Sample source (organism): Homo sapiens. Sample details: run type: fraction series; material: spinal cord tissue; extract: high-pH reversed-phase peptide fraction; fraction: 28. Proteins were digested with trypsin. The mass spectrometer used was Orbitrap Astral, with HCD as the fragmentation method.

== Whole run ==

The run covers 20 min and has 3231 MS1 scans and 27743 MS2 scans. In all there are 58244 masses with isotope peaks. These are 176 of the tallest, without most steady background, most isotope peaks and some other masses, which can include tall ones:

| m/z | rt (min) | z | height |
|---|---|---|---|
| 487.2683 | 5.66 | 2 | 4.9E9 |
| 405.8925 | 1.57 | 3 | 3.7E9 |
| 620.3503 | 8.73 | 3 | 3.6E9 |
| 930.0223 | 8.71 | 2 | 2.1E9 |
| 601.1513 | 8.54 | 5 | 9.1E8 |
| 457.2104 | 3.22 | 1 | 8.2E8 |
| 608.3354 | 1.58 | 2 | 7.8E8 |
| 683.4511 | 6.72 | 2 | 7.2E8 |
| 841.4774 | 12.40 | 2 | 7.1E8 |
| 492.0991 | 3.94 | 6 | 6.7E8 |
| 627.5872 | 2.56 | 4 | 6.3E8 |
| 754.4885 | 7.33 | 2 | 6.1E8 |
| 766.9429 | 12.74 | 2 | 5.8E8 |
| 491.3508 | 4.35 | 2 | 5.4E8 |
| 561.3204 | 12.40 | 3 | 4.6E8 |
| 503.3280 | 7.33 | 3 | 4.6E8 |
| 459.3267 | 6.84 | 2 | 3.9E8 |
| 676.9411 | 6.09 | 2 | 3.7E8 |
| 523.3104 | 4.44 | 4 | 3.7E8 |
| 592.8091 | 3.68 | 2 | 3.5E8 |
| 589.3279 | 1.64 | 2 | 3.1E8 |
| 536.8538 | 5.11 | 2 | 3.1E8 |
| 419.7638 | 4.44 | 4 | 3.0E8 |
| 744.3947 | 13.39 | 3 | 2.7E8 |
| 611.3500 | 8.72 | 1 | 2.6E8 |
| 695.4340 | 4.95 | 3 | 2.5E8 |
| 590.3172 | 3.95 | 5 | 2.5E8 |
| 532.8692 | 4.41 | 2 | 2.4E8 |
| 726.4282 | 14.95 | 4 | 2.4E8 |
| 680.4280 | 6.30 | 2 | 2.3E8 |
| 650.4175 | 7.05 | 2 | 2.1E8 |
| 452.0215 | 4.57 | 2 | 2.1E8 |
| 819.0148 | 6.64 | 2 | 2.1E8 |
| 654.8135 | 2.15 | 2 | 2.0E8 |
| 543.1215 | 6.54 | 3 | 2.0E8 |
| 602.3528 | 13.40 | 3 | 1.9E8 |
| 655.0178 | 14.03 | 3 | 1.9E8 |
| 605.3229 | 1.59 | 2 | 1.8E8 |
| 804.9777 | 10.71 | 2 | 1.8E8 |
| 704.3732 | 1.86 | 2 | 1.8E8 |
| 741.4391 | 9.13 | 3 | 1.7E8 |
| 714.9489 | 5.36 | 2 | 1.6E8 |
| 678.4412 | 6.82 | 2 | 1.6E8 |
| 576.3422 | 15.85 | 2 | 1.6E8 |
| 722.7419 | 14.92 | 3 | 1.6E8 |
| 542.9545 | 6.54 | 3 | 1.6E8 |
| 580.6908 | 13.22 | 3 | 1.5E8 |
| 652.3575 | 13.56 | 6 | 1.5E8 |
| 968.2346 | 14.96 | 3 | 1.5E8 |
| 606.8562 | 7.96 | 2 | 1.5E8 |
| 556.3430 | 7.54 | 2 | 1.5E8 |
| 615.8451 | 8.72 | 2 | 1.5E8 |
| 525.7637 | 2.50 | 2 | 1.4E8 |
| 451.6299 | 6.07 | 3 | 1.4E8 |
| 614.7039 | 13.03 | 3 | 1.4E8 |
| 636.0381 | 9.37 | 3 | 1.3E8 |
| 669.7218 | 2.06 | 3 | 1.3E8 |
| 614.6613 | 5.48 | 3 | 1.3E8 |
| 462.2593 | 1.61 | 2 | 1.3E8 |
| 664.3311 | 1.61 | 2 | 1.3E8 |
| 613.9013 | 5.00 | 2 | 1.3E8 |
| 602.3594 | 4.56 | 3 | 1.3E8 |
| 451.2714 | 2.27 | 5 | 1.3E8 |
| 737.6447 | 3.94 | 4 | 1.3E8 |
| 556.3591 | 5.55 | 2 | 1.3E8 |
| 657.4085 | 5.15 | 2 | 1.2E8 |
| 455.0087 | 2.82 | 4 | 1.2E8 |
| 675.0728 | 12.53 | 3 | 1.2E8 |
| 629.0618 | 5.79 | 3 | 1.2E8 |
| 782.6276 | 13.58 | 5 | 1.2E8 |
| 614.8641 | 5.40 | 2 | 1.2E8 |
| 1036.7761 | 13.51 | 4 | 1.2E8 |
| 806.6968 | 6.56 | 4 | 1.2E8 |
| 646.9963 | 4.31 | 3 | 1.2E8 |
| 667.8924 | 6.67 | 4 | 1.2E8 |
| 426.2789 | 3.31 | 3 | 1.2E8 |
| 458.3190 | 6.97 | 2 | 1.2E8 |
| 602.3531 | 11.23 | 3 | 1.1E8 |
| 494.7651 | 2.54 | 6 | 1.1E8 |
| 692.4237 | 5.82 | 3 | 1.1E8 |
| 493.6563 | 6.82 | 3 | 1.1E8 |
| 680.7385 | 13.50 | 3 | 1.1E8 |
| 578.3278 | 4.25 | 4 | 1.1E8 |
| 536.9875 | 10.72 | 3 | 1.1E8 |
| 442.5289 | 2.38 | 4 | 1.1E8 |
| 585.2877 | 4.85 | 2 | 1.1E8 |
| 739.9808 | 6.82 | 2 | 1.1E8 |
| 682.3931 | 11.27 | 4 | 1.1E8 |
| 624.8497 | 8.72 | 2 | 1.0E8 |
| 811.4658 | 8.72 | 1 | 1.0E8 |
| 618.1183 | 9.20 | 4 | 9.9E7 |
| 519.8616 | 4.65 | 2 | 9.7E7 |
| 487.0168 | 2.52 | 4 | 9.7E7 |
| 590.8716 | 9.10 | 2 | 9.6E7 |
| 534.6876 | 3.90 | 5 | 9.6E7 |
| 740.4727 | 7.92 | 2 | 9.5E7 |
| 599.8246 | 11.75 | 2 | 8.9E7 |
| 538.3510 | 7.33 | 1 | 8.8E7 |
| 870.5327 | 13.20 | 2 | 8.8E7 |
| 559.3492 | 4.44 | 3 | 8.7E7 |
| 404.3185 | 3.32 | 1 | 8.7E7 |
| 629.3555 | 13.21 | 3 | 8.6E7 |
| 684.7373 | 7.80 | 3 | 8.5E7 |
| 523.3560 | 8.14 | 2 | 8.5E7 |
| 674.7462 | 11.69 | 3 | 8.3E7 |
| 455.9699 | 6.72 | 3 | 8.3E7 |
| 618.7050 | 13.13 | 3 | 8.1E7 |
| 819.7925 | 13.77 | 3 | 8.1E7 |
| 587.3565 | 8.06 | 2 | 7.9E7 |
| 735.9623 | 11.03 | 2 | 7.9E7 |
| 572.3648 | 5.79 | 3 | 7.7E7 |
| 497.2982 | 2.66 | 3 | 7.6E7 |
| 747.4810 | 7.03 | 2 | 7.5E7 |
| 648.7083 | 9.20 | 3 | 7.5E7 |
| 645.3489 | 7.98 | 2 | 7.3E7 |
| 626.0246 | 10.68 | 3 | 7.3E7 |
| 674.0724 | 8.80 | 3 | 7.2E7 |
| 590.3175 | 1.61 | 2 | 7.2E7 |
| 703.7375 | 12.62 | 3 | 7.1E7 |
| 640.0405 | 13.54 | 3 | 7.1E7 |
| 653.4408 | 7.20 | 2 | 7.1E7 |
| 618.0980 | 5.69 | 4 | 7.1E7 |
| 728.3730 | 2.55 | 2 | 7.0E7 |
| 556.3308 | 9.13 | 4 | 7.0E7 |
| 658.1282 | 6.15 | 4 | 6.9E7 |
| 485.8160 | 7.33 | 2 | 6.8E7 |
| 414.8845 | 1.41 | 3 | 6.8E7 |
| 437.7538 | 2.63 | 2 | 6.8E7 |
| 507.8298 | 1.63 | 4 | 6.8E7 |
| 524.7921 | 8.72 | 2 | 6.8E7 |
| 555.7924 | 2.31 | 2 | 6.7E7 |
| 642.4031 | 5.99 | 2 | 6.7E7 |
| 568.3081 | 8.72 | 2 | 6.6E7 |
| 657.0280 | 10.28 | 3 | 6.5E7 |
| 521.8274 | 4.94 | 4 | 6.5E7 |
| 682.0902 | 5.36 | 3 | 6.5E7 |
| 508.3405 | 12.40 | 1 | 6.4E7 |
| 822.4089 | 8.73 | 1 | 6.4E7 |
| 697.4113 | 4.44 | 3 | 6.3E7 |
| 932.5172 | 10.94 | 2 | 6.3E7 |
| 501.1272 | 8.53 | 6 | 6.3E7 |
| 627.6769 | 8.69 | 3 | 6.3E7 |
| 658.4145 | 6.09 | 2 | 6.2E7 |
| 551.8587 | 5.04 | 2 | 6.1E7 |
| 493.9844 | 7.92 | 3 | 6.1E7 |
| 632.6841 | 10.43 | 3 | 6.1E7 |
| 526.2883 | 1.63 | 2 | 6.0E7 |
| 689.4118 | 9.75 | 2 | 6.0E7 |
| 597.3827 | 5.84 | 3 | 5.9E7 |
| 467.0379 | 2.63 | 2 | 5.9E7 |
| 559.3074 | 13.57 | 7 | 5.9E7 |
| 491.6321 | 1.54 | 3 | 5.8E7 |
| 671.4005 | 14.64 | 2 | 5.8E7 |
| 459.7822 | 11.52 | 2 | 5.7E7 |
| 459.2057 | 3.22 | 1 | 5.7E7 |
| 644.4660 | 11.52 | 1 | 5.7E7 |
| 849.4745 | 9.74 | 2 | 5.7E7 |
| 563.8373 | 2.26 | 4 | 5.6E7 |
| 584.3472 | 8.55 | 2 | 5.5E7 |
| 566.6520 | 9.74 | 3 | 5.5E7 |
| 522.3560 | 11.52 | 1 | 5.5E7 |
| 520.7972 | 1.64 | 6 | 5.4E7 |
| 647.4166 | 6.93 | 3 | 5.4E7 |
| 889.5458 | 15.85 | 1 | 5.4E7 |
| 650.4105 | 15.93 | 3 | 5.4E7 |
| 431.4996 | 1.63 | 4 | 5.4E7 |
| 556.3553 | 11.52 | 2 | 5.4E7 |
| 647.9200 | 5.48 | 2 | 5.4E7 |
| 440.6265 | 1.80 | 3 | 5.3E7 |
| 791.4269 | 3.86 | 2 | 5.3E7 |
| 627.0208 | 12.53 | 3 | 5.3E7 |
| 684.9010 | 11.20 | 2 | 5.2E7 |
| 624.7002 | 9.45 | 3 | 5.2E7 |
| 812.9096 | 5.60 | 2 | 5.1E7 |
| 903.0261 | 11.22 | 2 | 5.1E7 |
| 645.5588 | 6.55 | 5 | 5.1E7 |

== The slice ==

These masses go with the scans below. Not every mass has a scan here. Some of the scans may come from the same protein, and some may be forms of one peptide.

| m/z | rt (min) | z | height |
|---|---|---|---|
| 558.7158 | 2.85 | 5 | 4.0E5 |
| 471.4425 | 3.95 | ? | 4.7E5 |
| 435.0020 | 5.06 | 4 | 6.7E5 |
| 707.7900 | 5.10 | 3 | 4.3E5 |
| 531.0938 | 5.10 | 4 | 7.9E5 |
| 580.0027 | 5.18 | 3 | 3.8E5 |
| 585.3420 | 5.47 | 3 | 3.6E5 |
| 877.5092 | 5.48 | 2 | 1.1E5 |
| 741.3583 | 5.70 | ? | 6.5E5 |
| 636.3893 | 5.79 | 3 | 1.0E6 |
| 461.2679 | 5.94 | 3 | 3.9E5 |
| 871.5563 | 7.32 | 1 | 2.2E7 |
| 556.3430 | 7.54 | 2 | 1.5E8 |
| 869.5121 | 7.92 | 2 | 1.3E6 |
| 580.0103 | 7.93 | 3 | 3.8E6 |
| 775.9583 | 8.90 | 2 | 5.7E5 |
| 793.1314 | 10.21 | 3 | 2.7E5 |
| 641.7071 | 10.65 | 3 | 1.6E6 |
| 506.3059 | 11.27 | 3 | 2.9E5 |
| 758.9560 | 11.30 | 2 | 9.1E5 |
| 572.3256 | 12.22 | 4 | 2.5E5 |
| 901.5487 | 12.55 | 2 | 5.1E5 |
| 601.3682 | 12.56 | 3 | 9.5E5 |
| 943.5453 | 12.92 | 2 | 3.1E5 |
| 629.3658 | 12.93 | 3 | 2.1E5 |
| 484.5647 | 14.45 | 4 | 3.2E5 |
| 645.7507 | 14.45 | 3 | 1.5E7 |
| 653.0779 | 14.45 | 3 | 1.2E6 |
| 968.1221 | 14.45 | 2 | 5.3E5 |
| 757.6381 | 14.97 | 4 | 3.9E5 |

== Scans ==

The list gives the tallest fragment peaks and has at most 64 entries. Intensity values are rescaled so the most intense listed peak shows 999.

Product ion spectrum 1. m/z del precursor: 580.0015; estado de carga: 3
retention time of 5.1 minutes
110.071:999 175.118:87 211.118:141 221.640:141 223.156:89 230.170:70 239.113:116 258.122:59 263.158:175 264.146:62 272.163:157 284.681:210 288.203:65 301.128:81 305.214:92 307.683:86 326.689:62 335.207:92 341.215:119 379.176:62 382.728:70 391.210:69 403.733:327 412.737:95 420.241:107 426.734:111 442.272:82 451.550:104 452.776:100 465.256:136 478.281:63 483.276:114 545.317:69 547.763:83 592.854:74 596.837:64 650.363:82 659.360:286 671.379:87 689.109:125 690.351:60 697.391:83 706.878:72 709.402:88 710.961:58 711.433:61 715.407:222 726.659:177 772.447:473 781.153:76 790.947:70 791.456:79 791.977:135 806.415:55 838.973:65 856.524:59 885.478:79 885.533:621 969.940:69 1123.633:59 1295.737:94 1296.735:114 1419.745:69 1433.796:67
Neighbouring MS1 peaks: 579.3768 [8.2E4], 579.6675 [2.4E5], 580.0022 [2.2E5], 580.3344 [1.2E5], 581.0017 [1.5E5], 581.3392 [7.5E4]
Annotated peaks:
y1	175.118
y2	288.203
y4	545.317
y5	659.360
y6	772.447
y7	885.533
y9	1123.633
y11	1295.737
b1	442.272
b1(2+)	221.640
b2(2+)	272.163
b3(2+)	307.683
b4	715.407
b5(2+)	426.734
b6(2+)	483.276
b8(2+)	596.837
b2-H2O(2+)	263.158
b4-H2O	697.391
int(TH-CO)	211.118
int(TH)	239.113
int(WA)	258.122
int(NW)	301.128
int(LLN)	341.215
imm(H)	110.071
tag ion	305.214
y11 iso1	1296.735
Call: (tmtpro)-HTATHLLNWALR isolated at M+1 (confidence 0.99)
From: Alanine--tRNA ligase, mitochondrial (AARS2, Q5JTZ9)

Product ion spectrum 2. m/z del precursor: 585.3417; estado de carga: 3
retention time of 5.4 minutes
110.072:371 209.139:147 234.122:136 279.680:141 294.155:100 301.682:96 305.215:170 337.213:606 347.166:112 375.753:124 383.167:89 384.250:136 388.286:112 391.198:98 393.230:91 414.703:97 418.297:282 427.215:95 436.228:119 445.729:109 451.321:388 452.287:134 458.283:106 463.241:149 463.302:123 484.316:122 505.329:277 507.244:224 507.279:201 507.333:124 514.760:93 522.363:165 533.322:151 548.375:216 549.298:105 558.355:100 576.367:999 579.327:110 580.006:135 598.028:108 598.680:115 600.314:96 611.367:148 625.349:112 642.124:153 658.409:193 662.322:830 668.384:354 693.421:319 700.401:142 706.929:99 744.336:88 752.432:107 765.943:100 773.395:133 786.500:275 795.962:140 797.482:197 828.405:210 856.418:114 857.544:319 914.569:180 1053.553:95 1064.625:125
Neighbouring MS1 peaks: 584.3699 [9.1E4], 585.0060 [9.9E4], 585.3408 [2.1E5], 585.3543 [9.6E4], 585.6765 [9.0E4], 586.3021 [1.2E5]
Annotated peaks:
y1	451.321
y2	522.363
y4	693.421
y10(2+)	625.349
b1	418.297
b2	505.329
b3	576.367
b5	786.500
b6	857.544
b7	914.569
b3-H2O	558.355
a3	548.375
tag ion	305.215
Call: (tmtpro)-LSAPLAGM(ox)GNAK(tmtpro) (confidence 0.99)
From: CLIP-associating protein 2 (CLASP2, O75122)

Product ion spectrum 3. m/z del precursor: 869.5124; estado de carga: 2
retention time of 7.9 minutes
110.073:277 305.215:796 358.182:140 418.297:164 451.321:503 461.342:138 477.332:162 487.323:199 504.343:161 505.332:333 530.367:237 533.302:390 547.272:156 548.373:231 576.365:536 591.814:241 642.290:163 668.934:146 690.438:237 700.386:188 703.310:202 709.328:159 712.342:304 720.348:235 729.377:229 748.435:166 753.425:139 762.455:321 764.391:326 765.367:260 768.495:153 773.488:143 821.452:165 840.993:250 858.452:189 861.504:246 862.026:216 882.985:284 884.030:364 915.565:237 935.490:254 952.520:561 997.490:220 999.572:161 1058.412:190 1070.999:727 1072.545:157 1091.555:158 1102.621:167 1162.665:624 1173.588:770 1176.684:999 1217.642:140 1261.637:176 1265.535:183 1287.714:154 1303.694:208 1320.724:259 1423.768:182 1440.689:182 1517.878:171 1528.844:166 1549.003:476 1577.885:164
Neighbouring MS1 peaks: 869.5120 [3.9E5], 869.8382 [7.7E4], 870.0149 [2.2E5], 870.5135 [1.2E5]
Against scan 2, the neutral mass is about 15.99 Da lighter. Recurring here: that scan's b1, b2, b3 and y1.
Annotated peaks:
y1	451.321
y7	952.520
y8(2+)	533.302
y9	1162.665
y11	1320.724
b1	418.297
b2	505.332
b3	576.365
b9	1102.621
b11	1287.714
y2-H2O	504.343
y7-NH3	935.490
y11-NH3	1303.694
b2-H2O	487.323
b5-H2O	768.495
a2	477.332
a3	548.373
tag ion	305.215
Call: (tmtpro)-LSAPLAGMGNAK(tmtpro) (confidence 0.99)
From: CLIP-associating protein 2 (CLASP2, O75122)

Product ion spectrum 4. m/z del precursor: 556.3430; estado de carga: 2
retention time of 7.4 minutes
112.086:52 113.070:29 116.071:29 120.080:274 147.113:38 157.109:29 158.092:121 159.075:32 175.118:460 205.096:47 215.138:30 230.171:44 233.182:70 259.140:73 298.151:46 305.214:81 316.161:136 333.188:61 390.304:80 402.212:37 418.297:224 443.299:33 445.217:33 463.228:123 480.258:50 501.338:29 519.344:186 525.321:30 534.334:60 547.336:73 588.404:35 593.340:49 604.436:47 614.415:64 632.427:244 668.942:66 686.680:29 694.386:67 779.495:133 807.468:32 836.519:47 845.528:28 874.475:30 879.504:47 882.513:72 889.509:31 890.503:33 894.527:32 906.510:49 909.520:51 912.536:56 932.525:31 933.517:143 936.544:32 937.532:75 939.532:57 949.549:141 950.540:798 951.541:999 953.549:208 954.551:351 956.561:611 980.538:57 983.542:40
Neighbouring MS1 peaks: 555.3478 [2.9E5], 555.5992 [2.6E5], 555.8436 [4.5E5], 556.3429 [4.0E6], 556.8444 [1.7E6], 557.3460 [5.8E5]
Annotated peaks:
y1	175.118
y3	333.188
y4	480.258
y5	593.340
y6	694.386
b1	418.297
b2	519.344
b3	632.427
b4	779.495
b5	836.519
y1-H2O	157.109
y1-NH3	158.092
y2-NH3	259.140
y3-NH3	316.161
y4-NH3	463.228
b2-H2O	501.338
b3-H2O	614.415
a1	390.304
a3	604.436
prec-H2O(2+)	547.336
imm(R-NH3)	112.086
imm(F)	120.080
tag ion	305.214
Call: (tmtpro)-ITIFGTR (confidence 0.99)
From: Annexin A5 (ANXA5, P08758)

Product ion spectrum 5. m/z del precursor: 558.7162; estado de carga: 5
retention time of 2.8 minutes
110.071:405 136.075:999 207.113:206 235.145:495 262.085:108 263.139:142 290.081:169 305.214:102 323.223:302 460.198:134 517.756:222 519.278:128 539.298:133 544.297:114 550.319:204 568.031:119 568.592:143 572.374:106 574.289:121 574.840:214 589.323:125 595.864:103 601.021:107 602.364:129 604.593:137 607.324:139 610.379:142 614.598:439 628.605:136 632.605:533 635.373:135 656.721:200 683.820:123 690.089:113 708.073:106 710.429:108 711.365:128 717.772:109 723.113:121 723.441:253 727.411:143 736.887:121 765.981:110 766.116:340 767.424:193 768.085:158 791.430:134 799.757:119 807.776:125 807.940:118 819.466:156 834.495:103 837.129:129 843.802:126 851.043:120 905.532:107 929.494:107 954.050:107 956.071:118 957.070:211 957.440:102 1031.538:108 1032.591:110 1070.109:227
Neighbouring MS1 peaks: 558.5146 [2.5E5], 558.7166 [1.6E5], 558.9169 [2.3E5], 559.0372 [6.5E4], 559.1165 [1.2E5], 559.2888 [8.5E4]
Annotated peaks: no assignments
Call: unassigned

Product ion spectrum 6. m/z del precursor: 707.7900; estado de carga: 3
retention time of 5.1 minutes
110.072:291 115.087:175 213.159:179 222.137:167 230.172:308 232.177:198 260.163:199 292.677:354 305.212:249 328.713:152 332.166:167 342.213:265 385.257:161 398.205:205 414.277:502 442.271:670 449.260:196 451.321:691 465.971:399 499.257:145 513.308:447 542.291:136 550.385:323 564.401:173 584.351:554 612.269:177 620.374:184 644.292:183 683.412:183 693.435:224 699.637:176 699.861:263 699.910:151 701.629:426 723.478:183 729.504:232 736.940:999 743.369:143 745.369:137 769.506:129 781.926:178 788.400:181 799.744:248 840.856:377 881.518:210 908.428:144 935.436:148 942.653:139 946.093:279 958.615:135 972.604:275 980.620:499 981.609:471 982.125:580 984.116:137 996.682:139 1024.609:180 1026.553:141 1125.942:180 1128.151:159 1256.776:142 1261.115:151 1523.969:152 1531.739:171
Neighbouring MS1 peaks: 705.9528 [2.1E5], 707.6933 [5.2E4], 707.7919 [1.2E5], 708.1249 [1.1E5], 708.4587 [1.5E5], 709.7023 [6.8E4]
Annotated peaks:
y1	451.321
y8(2+)	769.506
b1	442.271
b2	513.308
b3	584.351
b3(2+)	292.677
b4	683.412
b4(2+)	342.213
b7	1024.609
a1	414.277
imm(H)	110.072
tag ion	305.212
Call: (tmtpro)-HAAVLVETIK(tmtpro)K(tmtpro) (confidence 0.98)
From: CLIP-associating protein 2 (CLASP2, O75122)

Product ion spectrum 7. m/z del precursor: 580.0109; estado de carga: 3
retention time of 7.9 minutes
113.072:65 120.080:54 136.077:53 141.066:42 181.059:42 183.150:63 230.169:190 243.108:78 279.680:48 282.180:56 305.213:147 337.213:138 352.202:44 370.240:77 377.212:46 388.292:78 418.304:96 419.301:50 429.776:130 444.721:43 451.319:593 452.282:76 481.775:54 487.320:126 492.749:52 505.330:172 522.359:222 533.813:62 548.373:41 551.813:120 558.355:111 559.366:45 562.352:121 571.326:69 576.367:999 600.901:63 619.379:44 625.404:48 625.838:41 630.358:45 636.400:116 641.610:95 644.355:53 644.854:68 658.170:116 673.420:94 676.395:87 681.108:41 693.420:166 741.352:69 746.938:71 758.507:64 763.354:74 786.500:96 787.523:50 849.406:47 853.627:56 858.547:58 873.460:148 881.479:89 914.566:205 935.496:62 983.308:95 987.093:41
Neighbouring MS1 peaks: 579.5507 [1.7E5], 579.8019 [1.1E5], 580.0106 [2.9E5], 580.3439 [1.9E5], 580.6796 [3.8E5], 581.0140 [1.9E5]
Same neutral mass as scan 3, in a different charge state and at about the same time. Shared peaks include scan 3's b2, b3 and y1.
Annotated peaks:
y1	451.319
y2	522.359
y3	636.400
y4	693.420
y6	881.479
b2	505.330
b3	576.367
b4	673.420
b5	786.500
b7	914.566
y3-NH3	619.379
y4-NH3	676.395
y7-NH3	935.496
b2-H2O	487.320
b3-H2O	558.355
a3	548.373
a5	758.507
int(GNA)	243.108
int(APL)	282.180
tag ion	305.213
Call: (tmtpro)-LSAPLAGMGNAK(tmtpro) (confidence 0.99)
From: CLIP-associating protein 2 (CLASP2, O75122)

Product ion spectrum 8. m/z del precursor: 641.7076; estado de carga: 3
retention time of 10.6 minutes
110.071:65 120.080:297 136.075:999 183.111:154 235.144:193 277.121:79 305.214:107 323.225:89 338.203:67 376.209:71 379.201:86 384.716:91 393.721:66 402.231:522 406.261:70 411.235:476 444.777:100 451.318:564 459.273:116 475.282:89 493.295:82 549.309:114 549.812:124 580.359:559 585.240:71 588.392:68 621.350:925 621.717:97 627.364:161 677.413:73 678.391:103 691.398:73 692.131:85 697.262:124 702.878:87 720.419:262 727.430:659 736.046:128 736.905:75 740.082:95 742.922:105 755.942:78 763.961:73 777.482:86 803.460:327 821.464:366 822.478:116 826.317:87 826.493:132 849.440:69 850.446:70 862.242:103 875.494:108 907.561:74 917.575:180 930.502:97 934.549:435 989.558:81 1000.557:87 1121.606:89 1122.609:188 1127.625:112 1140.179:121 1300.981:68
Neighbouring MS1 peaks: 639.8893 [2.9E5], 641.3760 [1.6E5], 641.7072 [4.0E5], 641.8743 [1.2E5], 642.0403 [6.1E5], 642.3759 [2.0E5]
Annotated peaks:
y1	451.318
y2	580.359
y3	727.430
y4	826.493
y5	989.558
b1	406.261
b2	493.295
b3	621.350
b4	720.419
b5	821.464
b6	934.549
b2-H2O	475.282
b5-H2O	803.460
imm(F)	120.080
imm(Y)	136.075
tag ion	305.214
Call: (tmtpro)-TSQVTLYVFEK(tmtpro) (confidence 0.99)
From: Myelin protein P0 (MPZ, P25189)

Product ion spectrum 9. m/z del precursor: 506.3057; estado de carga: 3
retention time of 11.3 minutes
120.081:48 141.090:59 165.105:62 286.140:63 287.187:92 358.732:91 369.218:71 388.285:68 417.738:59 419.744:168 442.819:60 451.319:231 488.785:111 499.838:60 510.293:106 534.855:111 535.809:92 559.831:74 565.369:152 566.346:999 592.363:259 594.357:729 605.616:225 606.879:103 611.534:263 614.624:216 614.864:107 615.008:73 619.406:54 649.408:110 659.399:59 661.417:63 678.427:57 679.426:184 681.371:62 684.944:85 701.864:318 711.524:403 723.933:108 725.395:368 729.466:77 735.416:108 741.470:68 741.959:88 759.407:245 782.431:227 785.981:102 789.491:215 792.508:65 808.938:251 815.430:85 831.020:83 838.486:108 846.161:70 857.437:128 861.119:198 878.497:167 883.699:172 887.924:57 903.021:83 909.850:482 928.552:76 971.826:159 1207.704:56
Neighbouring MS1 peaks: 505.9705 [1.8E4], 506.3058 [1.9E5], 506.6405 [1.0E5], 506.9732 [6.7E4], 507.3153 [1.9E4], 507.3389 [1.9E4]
Annotated peaks:
y1	451.319
y2	566.346
y3	679.426
y4	792.508
b3	594.357
b4	725.395
b5	838.486
y3-H2O	661.417
imm(F)	120.081
Call: (tmtpro)-AFAMIIDK(tmtpro) (confidence 0.98)
From: Poly(rC)-binding protein 1 (PCBP1, Q15365) (or a close relative)

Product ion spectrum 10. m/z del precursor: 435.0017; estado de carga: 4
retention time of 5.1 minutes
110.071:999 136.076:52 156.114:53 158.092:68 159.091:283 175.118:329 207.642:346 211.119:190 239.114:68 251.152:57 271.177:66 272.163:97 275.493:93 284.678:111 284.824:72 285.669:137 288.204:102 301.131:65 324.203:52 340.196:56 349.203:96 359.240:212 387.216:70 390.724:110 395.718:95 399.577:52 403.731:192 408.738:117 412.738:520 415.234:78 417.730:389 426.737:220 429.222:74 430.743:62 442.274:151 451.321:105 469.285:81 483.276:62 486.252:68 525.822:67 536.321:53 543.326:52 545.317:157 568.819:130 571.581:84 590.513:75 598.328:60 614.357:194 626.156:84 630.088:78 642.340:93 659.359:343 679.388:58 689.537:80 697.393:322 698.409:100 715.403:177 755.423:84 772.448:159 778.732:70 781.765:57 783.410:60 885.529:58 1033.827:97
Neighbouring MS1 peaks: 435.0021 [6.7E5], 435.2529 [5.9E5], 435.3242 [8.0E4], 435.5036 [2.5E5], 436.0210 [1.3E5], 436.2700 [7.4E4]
Annotated peaks:
y1	175.118
y2	288.204
y3	359.240
y4	545.317
y5	659.359
y6	772.448
y7	885.529
b1	442.274
b2	543.326
b2(2+)	272.163
b3	614.357
b4	715.403
b5(2+)	426.737
b5(3+)	284.824
b6(2+)	483.276
y1-NH3	158.092
y2-NH3	271.177
y5-NH3	642.340
y6-NH3	755.423
b4-H2O	697.393
b4-H2O(2+)	349.203
b5-H2O(2+)	417.730
prec-NH3(4+)	430.743
int(TH-CO)	211.119
int(TH)	239.114
int(HL)	251.152
int(NW)	301.131
imm(H)	110.071
imm(W)	159.091
Call: (tmtpro)-HTATHLLNWALR (confidence 0.99)
From: Alanine--tRNA ligase, mitochondrial (AARS2, Q5JTZ9)

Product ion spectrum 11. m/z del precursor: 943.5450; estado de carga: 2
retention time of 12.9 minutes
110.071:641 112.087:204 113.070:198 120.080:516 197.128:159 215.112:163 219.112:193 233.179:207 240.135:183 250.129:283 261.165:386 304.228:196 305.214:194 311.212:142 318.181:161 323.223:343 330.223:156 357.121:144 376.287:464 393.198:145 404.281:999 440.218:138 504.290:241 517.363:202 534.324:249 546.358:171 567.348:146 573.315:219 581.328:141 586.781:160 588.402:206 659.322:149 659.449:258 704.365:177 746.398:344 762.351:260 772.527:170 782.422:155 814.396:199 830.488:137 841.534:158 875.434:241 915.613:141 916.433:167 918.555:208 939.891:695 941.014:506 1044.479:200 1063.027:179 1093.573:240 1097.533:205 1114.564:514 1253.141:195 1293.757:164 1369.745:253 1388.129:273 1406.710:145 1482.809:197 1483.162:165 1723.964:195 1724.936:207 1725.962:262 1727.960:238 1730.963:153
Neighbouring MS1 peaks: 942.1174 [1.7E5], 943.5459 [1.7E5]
Annotated peaks:
y6	746.398
y7	875.434
y10	1114.564
y13	1369.745
y14	1482.809
b1	404.281
b2	517.363
b3	588.402
b4	659.449
b5	772.527
y10-NH3	1097.533
a1	376.287
int(PAA)	240.135
int(PAAELV)	581.328
imm(R-NH3)	112.087
tag ion	305.214
Call: (tmtpro)-VLAALPAAELVQAC(cam)R (confidence 0.99)
From: F-box only protein 2 (FBXO2, Q9UK22)

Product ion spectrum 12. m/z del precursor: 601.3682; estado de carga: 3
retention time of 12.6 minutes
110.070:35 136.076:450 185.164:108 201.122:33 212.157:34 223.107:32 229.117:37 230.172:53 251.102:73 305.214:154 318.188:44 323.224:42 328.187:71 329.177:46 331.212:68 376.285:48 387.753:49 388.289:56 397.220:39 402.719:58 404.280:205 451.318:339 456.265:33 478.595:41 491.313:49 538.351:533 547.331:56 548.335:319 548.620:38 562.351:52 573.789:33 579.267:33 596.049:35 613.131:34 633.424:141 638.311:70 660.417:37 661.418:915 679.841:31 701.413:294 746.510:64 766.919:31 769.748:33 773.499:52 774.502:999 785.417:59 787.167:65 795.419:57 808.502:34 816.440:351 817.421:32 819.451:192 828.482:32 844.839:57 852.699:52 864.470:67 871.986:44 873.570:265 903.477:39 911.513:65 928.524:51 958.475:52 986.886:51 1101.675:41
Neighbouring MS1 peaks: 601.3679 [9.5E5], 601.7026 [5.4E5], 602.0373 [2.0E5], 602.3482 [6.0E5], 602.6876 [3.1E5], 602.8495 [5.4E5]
Annotated peaks:
y1	451.318
y2	538.351
y3	701.413
y4	816.440
b1	404.280
b2	491.313
b3	548.335
b4	661.418
b5	774.502
b6	873.570
b8	1101.675
y5-H2O	911.513
a1	376.285
a4	633.424
a5	746.510
int(LD-CO)	201.122
int(YS-CO)	223.107
int(LD)	229.117
int(YS)	251.102
int(VLD)	328.187
imm(Y)	136.076
tag ion	305.214
Call: (tmtpro)-VSGLLVLDYSK(tmtpro) (confidence 0.99)
From: Carbamoyl-phosphate synthase [ammonia], mitochondrial (CPS1, P31327)

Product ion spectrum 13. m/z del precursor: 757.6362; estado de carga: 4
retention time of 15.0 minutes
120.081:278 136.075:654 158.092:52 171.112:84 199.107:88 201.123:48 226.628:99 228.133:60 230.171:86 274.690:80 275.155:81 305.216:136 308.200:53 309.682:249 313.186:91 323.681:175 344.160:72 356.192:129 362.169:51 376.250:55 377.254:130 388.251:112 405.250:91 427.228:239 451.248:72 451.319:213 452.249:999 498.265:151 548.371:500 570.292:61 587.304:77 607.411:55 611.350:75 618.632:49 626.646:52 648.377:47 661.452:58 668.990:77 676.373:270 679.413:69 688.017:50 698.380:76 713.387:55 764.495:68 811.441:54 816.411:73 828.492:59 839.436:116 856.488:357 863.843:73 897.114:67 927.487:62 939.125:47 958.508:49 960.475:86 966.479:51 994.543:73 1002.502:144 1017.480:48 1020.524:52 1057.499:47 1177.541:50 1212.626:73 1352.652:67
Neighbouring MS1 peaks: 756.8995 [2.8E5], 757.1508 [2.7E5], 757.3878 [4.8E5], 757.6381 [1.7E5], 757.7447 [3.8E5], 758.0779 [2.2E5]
Annotated peaks:
y1	451.319
y2	548.371
y2(2+)	274.690
y3	661.452
b1	376.250
b3	676.373
b4	839.436
b5	1002.502
a3	648.377
a4	811.441
int(PYT-H2O)	344.160
int(PYT)	362.169
imm(F)	120.081
imm(Y)	136.075
tag ion	305.216
Call: (tmtpro)-AWNYYPYTITEYTC(cam)SFLPK(tmtpro) isolated at M+2 (confidence 0.80)
From: Cytoplasmic phosphatidylinositol transfer protein 1 (PITPNC1, Q9UKF7), if the peptide is right

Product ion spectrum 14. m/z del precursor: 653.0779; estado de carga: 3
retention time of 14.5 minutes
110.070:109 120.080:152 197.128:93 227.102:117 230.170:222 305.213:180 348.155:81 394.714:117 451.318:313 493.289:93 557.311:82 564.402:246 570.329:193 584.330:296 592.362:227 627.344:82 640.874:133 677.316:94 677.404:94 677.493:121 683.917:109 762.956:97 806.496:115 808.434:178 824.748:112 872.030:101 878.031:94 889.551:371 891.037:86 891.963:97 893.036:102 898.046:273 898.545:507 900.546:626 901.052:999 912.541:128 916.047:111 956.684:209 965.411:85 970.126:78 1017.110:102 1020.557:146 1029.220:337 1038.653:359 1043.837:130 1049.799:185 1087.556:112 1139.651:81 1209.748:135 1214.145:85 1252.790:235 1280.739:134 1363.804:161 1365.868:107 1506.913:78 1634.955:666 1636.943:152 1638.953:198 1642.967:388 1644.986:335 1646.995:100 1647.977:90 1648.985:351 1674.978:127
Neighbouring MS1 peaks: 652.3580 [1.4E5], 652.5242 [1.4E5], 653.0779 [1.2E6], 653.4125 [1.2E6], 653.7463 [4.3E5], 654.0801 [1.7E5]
Annotated peaks:
y1	451.318
y2	564.402
y3	677.493
y6	1038.653
y8	1252.790
y9	1365.868
b2	493.289
b3	592.362
b5	806.496
b9	1280.739
b11	1506.913
tag ion	305.213
Call: (tmtpro)-STVLTIPEIIIK(tmtpro) plus a sodium ion in place of a proton (+21.982 Da), site not determined (confidence 0.90)
From: Coagulation factor XIII A chain (F13A1, P00488)

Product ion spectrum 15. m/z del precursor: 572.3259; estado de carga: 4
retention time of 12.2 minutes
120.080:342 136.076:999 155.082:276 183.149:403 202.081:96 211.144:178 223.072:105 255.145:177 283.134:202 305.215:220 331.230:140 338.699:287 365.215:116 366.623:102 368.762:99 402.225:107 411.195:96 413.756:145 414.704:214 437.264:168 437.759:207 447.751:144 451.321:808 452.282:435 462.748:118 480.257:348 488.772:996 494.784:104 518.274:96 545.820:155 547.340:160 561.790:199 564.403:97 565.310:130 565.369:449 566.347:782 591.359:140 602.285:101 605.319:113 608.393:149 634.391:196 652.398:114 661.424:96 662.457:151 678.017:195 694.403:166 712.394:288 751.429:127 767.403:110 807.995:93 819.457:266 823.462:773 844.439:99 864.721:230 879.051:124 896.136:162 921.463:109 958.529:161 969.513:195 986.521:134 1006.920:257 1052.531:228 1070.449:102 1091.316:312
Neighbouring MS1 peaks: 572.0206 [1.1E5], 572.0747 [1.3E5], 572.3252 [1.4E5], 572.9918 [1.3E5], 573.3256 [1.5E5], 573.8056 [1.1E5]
Annotated peaks:
y1	451.321
y2	566.347
y3	694.403
y6(2+)	488.772
b1	452.282
b2	565.369
b3	652.398
b5	823.462
b6	986.521
y3-H2O(2+)	338.699
y6-H2O	958.529
y6-NH3(2+)	480.257
b3-H2O	634.391
int(PG)	155.082
int(IP-CO)	183.149
int(SN)	202.081
int(IP)	211.144
int(PIPG)	365.215
int(PGQQ)	411.195
imm(F)	120.080
imm(Y)	136.076
tag ion	305.215
Call: (tmtpro)-FLSNGYIPIPGQQDK(tmtpro) isolated at M+1 (confidence 0.99)
From: Myosin-10 (MYH10, P35580)

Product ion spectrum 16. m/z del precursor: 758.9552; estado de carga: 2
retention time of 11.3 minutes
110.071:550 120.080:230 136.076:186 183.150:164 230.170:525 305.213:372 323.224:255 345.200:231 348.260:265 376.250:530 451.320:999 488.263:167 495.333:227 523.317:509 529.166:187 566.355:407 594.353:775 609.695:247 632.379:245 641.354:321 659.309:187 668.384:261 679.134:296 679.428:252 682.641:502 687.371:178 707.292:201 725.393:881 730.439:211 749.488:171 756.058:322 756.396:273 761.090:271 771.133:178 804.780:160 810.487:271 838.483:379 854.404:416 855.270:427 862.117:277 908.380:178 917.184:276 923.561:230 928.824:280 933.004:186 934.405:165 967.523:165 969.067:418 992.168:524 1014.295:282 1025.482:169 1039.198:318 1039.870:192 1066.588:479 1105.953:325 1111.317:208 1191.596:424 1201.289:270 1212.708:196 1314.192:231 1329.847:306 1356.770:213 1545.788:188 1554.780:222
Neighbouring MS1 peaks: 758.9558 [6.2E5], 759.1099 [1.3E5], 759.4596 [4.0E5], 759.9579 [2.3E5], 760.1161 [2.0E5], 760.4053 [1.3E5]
Same neutral mass as scan 9, in a different charge state and at about the same time. Shared peaks include scan 9's b3, b4, b5, y1, y2 and y3.
Annotated peaks:
y1	451.320
y2	566.355
y3	679.428
y5	923.561
b1	376.250
b2	523.317
b3	594.353
b4	725.393
b5	838.483
b7	1066.588
a1	348.260
a2	495.333
a5	810.487
imm(F)	120.080
tag ion	305.213
Call: (tmtpro)-AFAMIIDK(tmtpro) (confidence 0.99)
From: Poly(rC)-binding protein 1 (PCBP1, Q15365) (or a close relative)

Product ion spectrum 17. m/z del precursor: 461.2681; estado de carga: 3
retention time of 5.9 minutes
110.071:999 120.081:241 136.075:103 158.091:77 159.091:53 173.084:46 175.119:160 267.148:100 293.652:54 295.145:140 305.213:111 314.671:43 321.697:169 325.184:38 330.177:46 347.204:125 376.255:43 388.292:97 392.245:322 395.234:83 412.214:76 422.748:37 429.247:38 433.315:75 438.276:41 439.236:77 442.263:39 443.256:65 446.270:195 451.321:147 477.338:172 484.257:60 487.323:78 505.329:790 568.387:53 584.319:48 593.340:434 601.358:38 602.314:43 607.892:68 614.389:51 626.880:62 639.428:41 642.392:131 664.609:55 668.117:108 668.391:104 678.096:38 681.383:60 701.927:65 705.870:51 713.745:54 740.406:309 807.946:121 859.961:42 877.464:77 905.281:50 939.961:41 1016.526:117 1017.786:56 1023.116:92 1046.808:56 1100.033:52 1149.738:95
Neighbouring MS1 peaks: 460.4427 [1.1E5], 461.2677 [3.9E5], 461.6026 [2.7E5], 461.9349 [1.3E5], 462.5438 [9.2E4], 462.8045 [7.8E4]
Annotated peaks:
y1	175.119
y3	347.204
y4	446.270
y5	593.340
y6	740.406
y7	877.464
y7(2+)	439.236
b1	392.245
b2	505.329
b3	642.392
b3(2+)	321.697
b4(2+)	395.234
y1-NH3	158.091
y3-NH3	330.177
y4-NH3	429.247
b2-H2O	487.323
a2	477.338
a3	614.389
int(FF-CO)	267.148
int(FF)	295.145
imm(H)	110.071
imm(F)	120.081
tag ion	305.213
Call: (tmtpro)-SLHFFVTAR (confidence 0.99)
From: Coagulation factor XIII A chain (F13A1, P00488)

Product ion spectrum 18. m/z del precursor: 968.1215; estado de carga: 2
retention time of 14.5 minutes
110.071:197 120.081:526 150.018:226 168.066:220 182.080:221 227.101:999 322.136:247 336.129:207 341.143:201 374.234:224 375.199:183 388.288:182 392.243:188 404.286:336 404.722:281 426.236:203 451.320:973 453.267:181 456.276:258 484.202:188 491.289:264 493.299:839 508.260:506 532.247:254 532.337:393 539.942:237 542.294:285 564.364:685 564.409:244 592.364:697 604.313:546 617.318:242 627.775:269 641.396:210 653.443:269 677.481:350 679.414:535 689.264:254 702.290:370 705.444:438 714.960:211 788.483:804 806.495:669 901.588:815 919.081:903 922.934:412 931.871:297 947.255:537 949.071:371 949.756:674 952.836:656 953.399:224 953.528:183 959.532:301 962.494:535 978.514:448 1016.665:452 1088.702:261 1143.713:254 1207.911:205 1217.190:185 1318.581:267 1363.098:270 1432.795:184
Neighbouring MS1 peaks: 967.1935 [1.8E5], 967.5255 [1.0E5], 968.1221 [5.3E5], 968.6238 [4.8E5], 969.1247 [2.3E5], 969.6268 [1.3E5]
Against scan 14, this peptide measures about 21.98 Da lighter. Recurring here: that scan's b2, b3, b5, y1, y2 and y3. Moved by the same mass: scan 14's y6 to 1016.665.
Annotated peaks:
y1	451.320
y2	564.409
y3	677.481
y6	1016.665
b1	392.243
b2	493.299
b3	592.364
b4	705.444
b5	806.495
y5-H2O	901.588
b5-H2O	788.483
a3	564.364
int(IPEI)	453.267
Call: (tmtpro)-STVLTIPEIIIK(tmtpro) (confidence 0.99)
From: Coagulation factor XIII A chain (F13A1, P00488)

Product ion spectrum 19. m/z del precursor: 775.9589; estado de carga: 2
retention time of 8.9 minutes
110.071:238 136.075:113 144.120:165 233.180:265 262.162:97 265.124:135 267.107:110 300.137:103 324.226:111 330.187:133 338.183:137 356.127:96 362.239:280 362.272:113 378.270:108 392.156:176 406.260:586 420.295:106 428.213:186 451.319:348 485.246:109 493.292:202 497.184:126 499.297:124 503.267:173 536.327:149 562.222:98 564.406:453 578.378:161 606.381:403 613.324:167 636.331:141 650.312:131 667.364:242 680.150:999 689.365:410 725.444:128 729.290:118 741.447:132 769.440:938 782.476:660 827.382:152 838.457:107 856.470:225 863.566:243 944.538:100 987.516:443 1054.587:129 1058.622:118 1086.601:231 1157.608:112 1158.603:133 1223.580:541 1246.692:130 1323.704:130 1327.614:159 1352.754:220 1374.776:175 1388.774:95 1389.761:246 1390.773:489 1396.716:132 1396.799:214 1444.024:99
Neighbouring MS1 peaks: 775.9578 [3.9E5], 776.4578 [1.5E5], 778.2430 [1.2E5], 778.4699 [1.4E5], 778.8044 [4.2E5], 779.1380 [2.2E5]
Annotated peaks:
y1	451.319
y2	564.406
y4	782.476
y6	1058.622
b1	406.260
b2	493.292
b3	606.381
b4	769.440
b5	856.470
b6	987.516
b5-H2O	838.457
a1	378.270
a3	578.378
a4	741.447
imm(Y)	136.075
Call: (tmtpro)-TSLYSMIK(tmtpro) (confidence 0.99)
From: Annexin A5 (ANXA5, P08758)

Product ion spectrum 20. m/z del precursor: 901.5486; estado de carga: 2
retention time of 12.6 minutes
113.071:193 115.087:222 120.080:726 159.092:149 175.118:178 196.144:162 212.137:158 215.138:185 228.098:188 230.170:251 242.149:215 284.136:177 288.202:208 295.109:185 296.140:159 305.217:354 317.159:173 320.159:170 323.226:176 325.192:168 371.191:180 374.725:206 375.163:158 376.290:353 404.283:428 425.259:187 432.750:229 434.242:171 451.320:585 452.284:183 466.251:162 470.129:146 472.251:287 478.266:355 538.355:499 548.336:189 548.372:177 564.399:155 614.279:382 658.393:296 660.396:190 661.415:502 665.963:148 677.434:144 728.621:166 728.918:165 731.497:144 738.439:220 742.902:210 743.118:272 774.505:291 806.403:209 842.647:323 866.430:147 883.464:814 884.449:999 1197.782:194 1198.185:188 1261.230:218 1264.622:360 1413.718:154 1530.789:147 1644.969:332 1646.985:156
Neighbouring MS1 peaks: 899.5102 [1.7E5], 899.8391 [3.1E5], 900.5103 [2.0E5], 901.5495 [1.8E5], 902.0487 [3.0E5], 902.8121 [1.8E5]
The same neutral mass as scan 12, in a different charge state and at about the same time. The peaks in common include that scan's b1, b3, b4, b5, y1 and y2.
Annotated peaks:
y1	451.320
y2	538.355
b1	404.283
b3	548.336
b4	661.415
b5	774.505
a1	376.290
tag ion	305.217
Call: (tmtpro)-VSGLLVLDYSK(tmtpro) (confidence 0.99)
From: Carbamoyl-phosphate synthase [ammonia], mitochondrial (CPS1, P31327)

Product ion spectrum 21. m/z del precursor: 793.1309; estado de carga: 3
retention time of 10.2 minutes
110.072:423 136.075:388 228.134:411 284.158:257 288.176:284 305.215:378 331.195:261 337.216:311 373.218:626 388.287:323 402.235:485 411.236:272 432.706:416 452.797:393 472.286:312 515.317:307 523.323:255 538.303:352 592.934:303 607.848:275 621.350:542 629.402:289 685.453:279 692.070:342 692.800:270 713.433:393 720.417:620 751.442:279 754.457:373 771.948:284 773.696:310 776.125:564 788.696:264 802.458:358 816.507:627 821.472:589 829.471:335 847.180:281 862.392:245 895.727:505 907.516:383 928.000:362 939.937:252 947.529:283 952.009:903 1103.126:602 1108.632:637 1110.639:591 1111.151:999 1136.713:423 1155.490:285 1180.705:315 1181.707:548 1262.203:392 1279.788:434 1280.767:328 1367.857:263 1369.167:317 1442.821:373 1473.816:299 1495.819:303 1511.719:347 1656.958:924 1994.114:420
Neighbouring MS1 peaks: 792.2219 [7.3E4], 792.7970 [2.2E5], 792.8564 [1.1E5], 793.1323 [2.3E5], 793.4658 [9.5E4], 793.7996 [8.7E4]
Annotated peaks:
y3	373.218
y4	472.286
y5(2+)	452.797
y7	1180.705
y9	1442.821
y11	1656.958
b3	621.350
b4	720.417
b5	821.472
y4-NH3(2+)	228.134
imm(Y)	136.075
tag ion	305.215
y7 iso1	1181.707
Call: (tmtpro)-TSQVTLYVFEK(tmtpro)VPTR isolated at M+1 (confidence 0.99)
From: Myelin protein P0 (MPZ, P25189)

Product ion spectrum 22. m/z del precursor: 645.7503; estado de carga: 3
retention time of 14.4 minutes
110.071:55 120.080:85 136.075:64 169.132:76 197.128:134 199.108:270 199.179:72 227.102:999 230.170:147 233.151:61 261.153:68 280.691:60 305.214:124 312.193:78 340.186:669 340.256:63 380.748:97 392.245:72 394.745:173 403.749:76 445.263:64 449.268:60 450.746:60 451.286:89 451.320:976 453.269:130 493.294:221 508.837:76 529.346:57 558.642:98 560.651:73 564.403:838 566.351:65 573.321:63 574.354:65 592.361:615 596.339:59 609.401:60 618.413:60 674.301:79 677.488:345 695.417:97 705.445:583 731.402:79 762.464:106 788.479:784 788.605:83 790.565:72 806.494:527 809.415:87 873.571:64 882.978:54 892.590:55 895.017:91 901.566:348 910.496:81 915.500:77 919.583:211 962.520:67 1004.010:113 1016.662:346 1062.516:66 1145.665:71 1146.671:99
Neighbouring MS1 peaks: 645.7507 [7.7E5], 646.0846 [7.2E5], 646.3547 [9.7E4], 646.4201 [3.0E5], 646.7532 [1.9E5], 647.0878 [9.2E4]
Same neutral mass as scan 18, in a different charge state and at about the same time. The peaks in common include scan 18's b2, b3, b4, b5, y1, y2, y3 and y6.
Annotated peaks:
y1	451.320
y2	564.403
y3	677.488
y4	790.565
y6	1016.662
y6(2+)	508.837
b1	392.245
b2	493.294
b3	592.361
b4	705.445
b5	806.494
b6	919.583
b8	1145.665
b3-H2O	574.354
b5-H2O	788.479
b6-H2O	901.566
int(PE-CO)	199.108
int(PE)	227.102
int(TIP)	312.193
int(IPE)	340.186
int(IPEI)	453.269
int(PEIII)	566.351
tag ion	305.214
b8 iso1	1146.671
Call: (tmtpro)-STVLTIPEIIIK(tmtpro) (confidence 0.99)
From: Coagulation factor XIII A chain (F13A1, P00488)

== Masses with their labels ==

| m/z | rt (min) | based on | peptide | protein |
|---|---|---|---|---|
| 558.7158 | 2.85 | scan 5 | no label | - |
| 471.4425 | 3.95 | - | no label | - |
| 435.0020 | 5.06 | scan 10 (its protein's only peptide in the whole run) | (tmtpro)-HTATHLLNWALR | AARS2 (rests on one peptide) |
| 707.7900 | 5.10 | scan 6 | (tmtpro)-HAAVLVETIK(tmtpro)K(tmtpro) | CLASP2 |
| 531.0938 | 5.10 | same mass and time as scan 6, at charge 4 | (tmtpro)-HAAVLVETIK(tmtpro)K(tmtpro) | CLASP2 |
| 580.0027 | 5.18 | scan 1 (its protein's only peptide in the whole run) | (tmtpro)-HTATHLLNWALR isolated at M+1 | AARS2 (rests on one peptide) |
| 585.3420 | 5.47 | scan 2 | (tmtpro)-LSAPLAGM(ox)GNAK(tmtpro) | CLASP2 |
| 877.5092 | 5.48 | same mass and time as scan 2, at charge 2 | (tmtpro)-LSAPLAGM(ox)GNAK(tmtpro) | CLASP2 |
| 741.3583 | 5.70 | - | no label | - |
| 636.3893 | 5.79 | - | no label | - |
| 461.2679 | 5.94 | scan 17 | (tmtpro)-SLHFFVTAR | F13A1 |
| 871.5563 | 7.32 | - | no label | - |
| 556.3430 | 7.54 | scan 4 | (tmtpro)-ITIFGTR | ANXA5 |
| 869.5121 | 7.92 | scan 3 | (tmtpro)-LSAPLAGMGNAK(tmtpro) | CLASP2 |
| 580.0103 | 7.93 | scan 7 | (tmtpro)-LSAPLAGMGNAK(tmtpro) | CLASP2 |
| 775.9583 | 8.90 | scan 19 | (tmtpro)-TSLYSMIK(tmtpro) | ANXA5 |
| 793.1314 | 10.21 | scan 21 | (tmtpro)-TSQVTLYVFEK(tmtpro)VPTR isolated at M+1 | MPZ |
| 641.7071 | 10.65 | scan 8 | (tmtpro)-TSQVTLYVFEK(tmtpro) | MPZ |
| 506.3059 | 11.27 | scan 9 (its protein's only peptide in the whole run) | (tmtpro)-AFAMIIDK(tmtpro) | PCBP1 (or a close relative) (rests on one peptide) |
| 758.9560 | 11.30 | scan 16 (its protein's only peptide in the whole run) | (tmtpro)-AFAMIIDK(tmtpro) | PCBP1 (or a close relative) (rests on one peptide) |
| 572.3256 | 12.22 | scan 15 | (tmtpro)-FLSNGYIPIPGQQDK(tmtpro) isolated at M+1 | MYH10 |
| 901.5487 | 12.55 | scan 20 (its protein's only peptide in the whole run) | (tmtpro)-VSGLLVLDYSK(tmtpro) | CPS1 (rests on one peptide) |
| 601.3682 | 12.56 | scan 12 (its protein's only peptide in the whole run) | (tmtpro)-VSGLLVLDYSK(tmtpro) | CPS1 (rests on one peptide) |
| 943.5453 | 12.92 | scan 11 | (tmtpro)-VLAALPAAELVQAC(cam)R | FBXO2 |
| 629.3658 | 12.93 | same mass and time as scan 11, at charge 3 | (tmtpro)-VLAALPAAELVQAC(cam)R | FBXO2 |
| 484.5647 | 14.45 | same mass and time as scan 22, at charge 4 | (tmtpro)-STVLTIPEIIIK(tmtpro) | F13A1 |
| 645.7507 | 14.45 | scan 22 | (tmtpro)-STVLTIPEIIIK(tmtpro) | F13A1 |
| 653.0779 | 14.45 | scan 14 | (tmtpro)-STVLTIPEIIIK(tmtpro) + a sodium ion in place of a proton (+21.982 Da) (site open) | F13A1 |
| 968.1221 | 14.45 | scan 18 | (tmtpro)-STVLTIPEIIIK(tmtpro) | F13A1 |
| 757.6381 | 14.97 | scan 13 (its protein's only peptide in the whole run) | (tmtpro)-AWNYYPYTITEYTC(cam)SFLPK(tmtpro) isolated at M+2 (uncertain) | PITPNC1, if the peptide is right (rests on one peptide) |

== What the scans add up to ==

- Scans 2, 3, 6 and 7: 2 peptides of CLIP-associating protein 2 (CLASP2, O75122). These scans cover residues 251-261 and 429-440 of its 1294 residues.
- Scans 4 and 19: 2 peptides of Annexin A5 (ANXA5, P08758). These scans cover residues 195-201 and 294-301 of its 320 residues.
- Scans 8 and 21: 2 peptides of Myelin protein P0 (MPZ, P25189). These scans cover residues 139-153 of its 248 residues.
- Scans 14, 17, 18 and 22: 2 peptides of Coagulation factor XIII A chain (F13A1, P00488). These scans cover residues 604-612 and 625-636 of its 732 residues.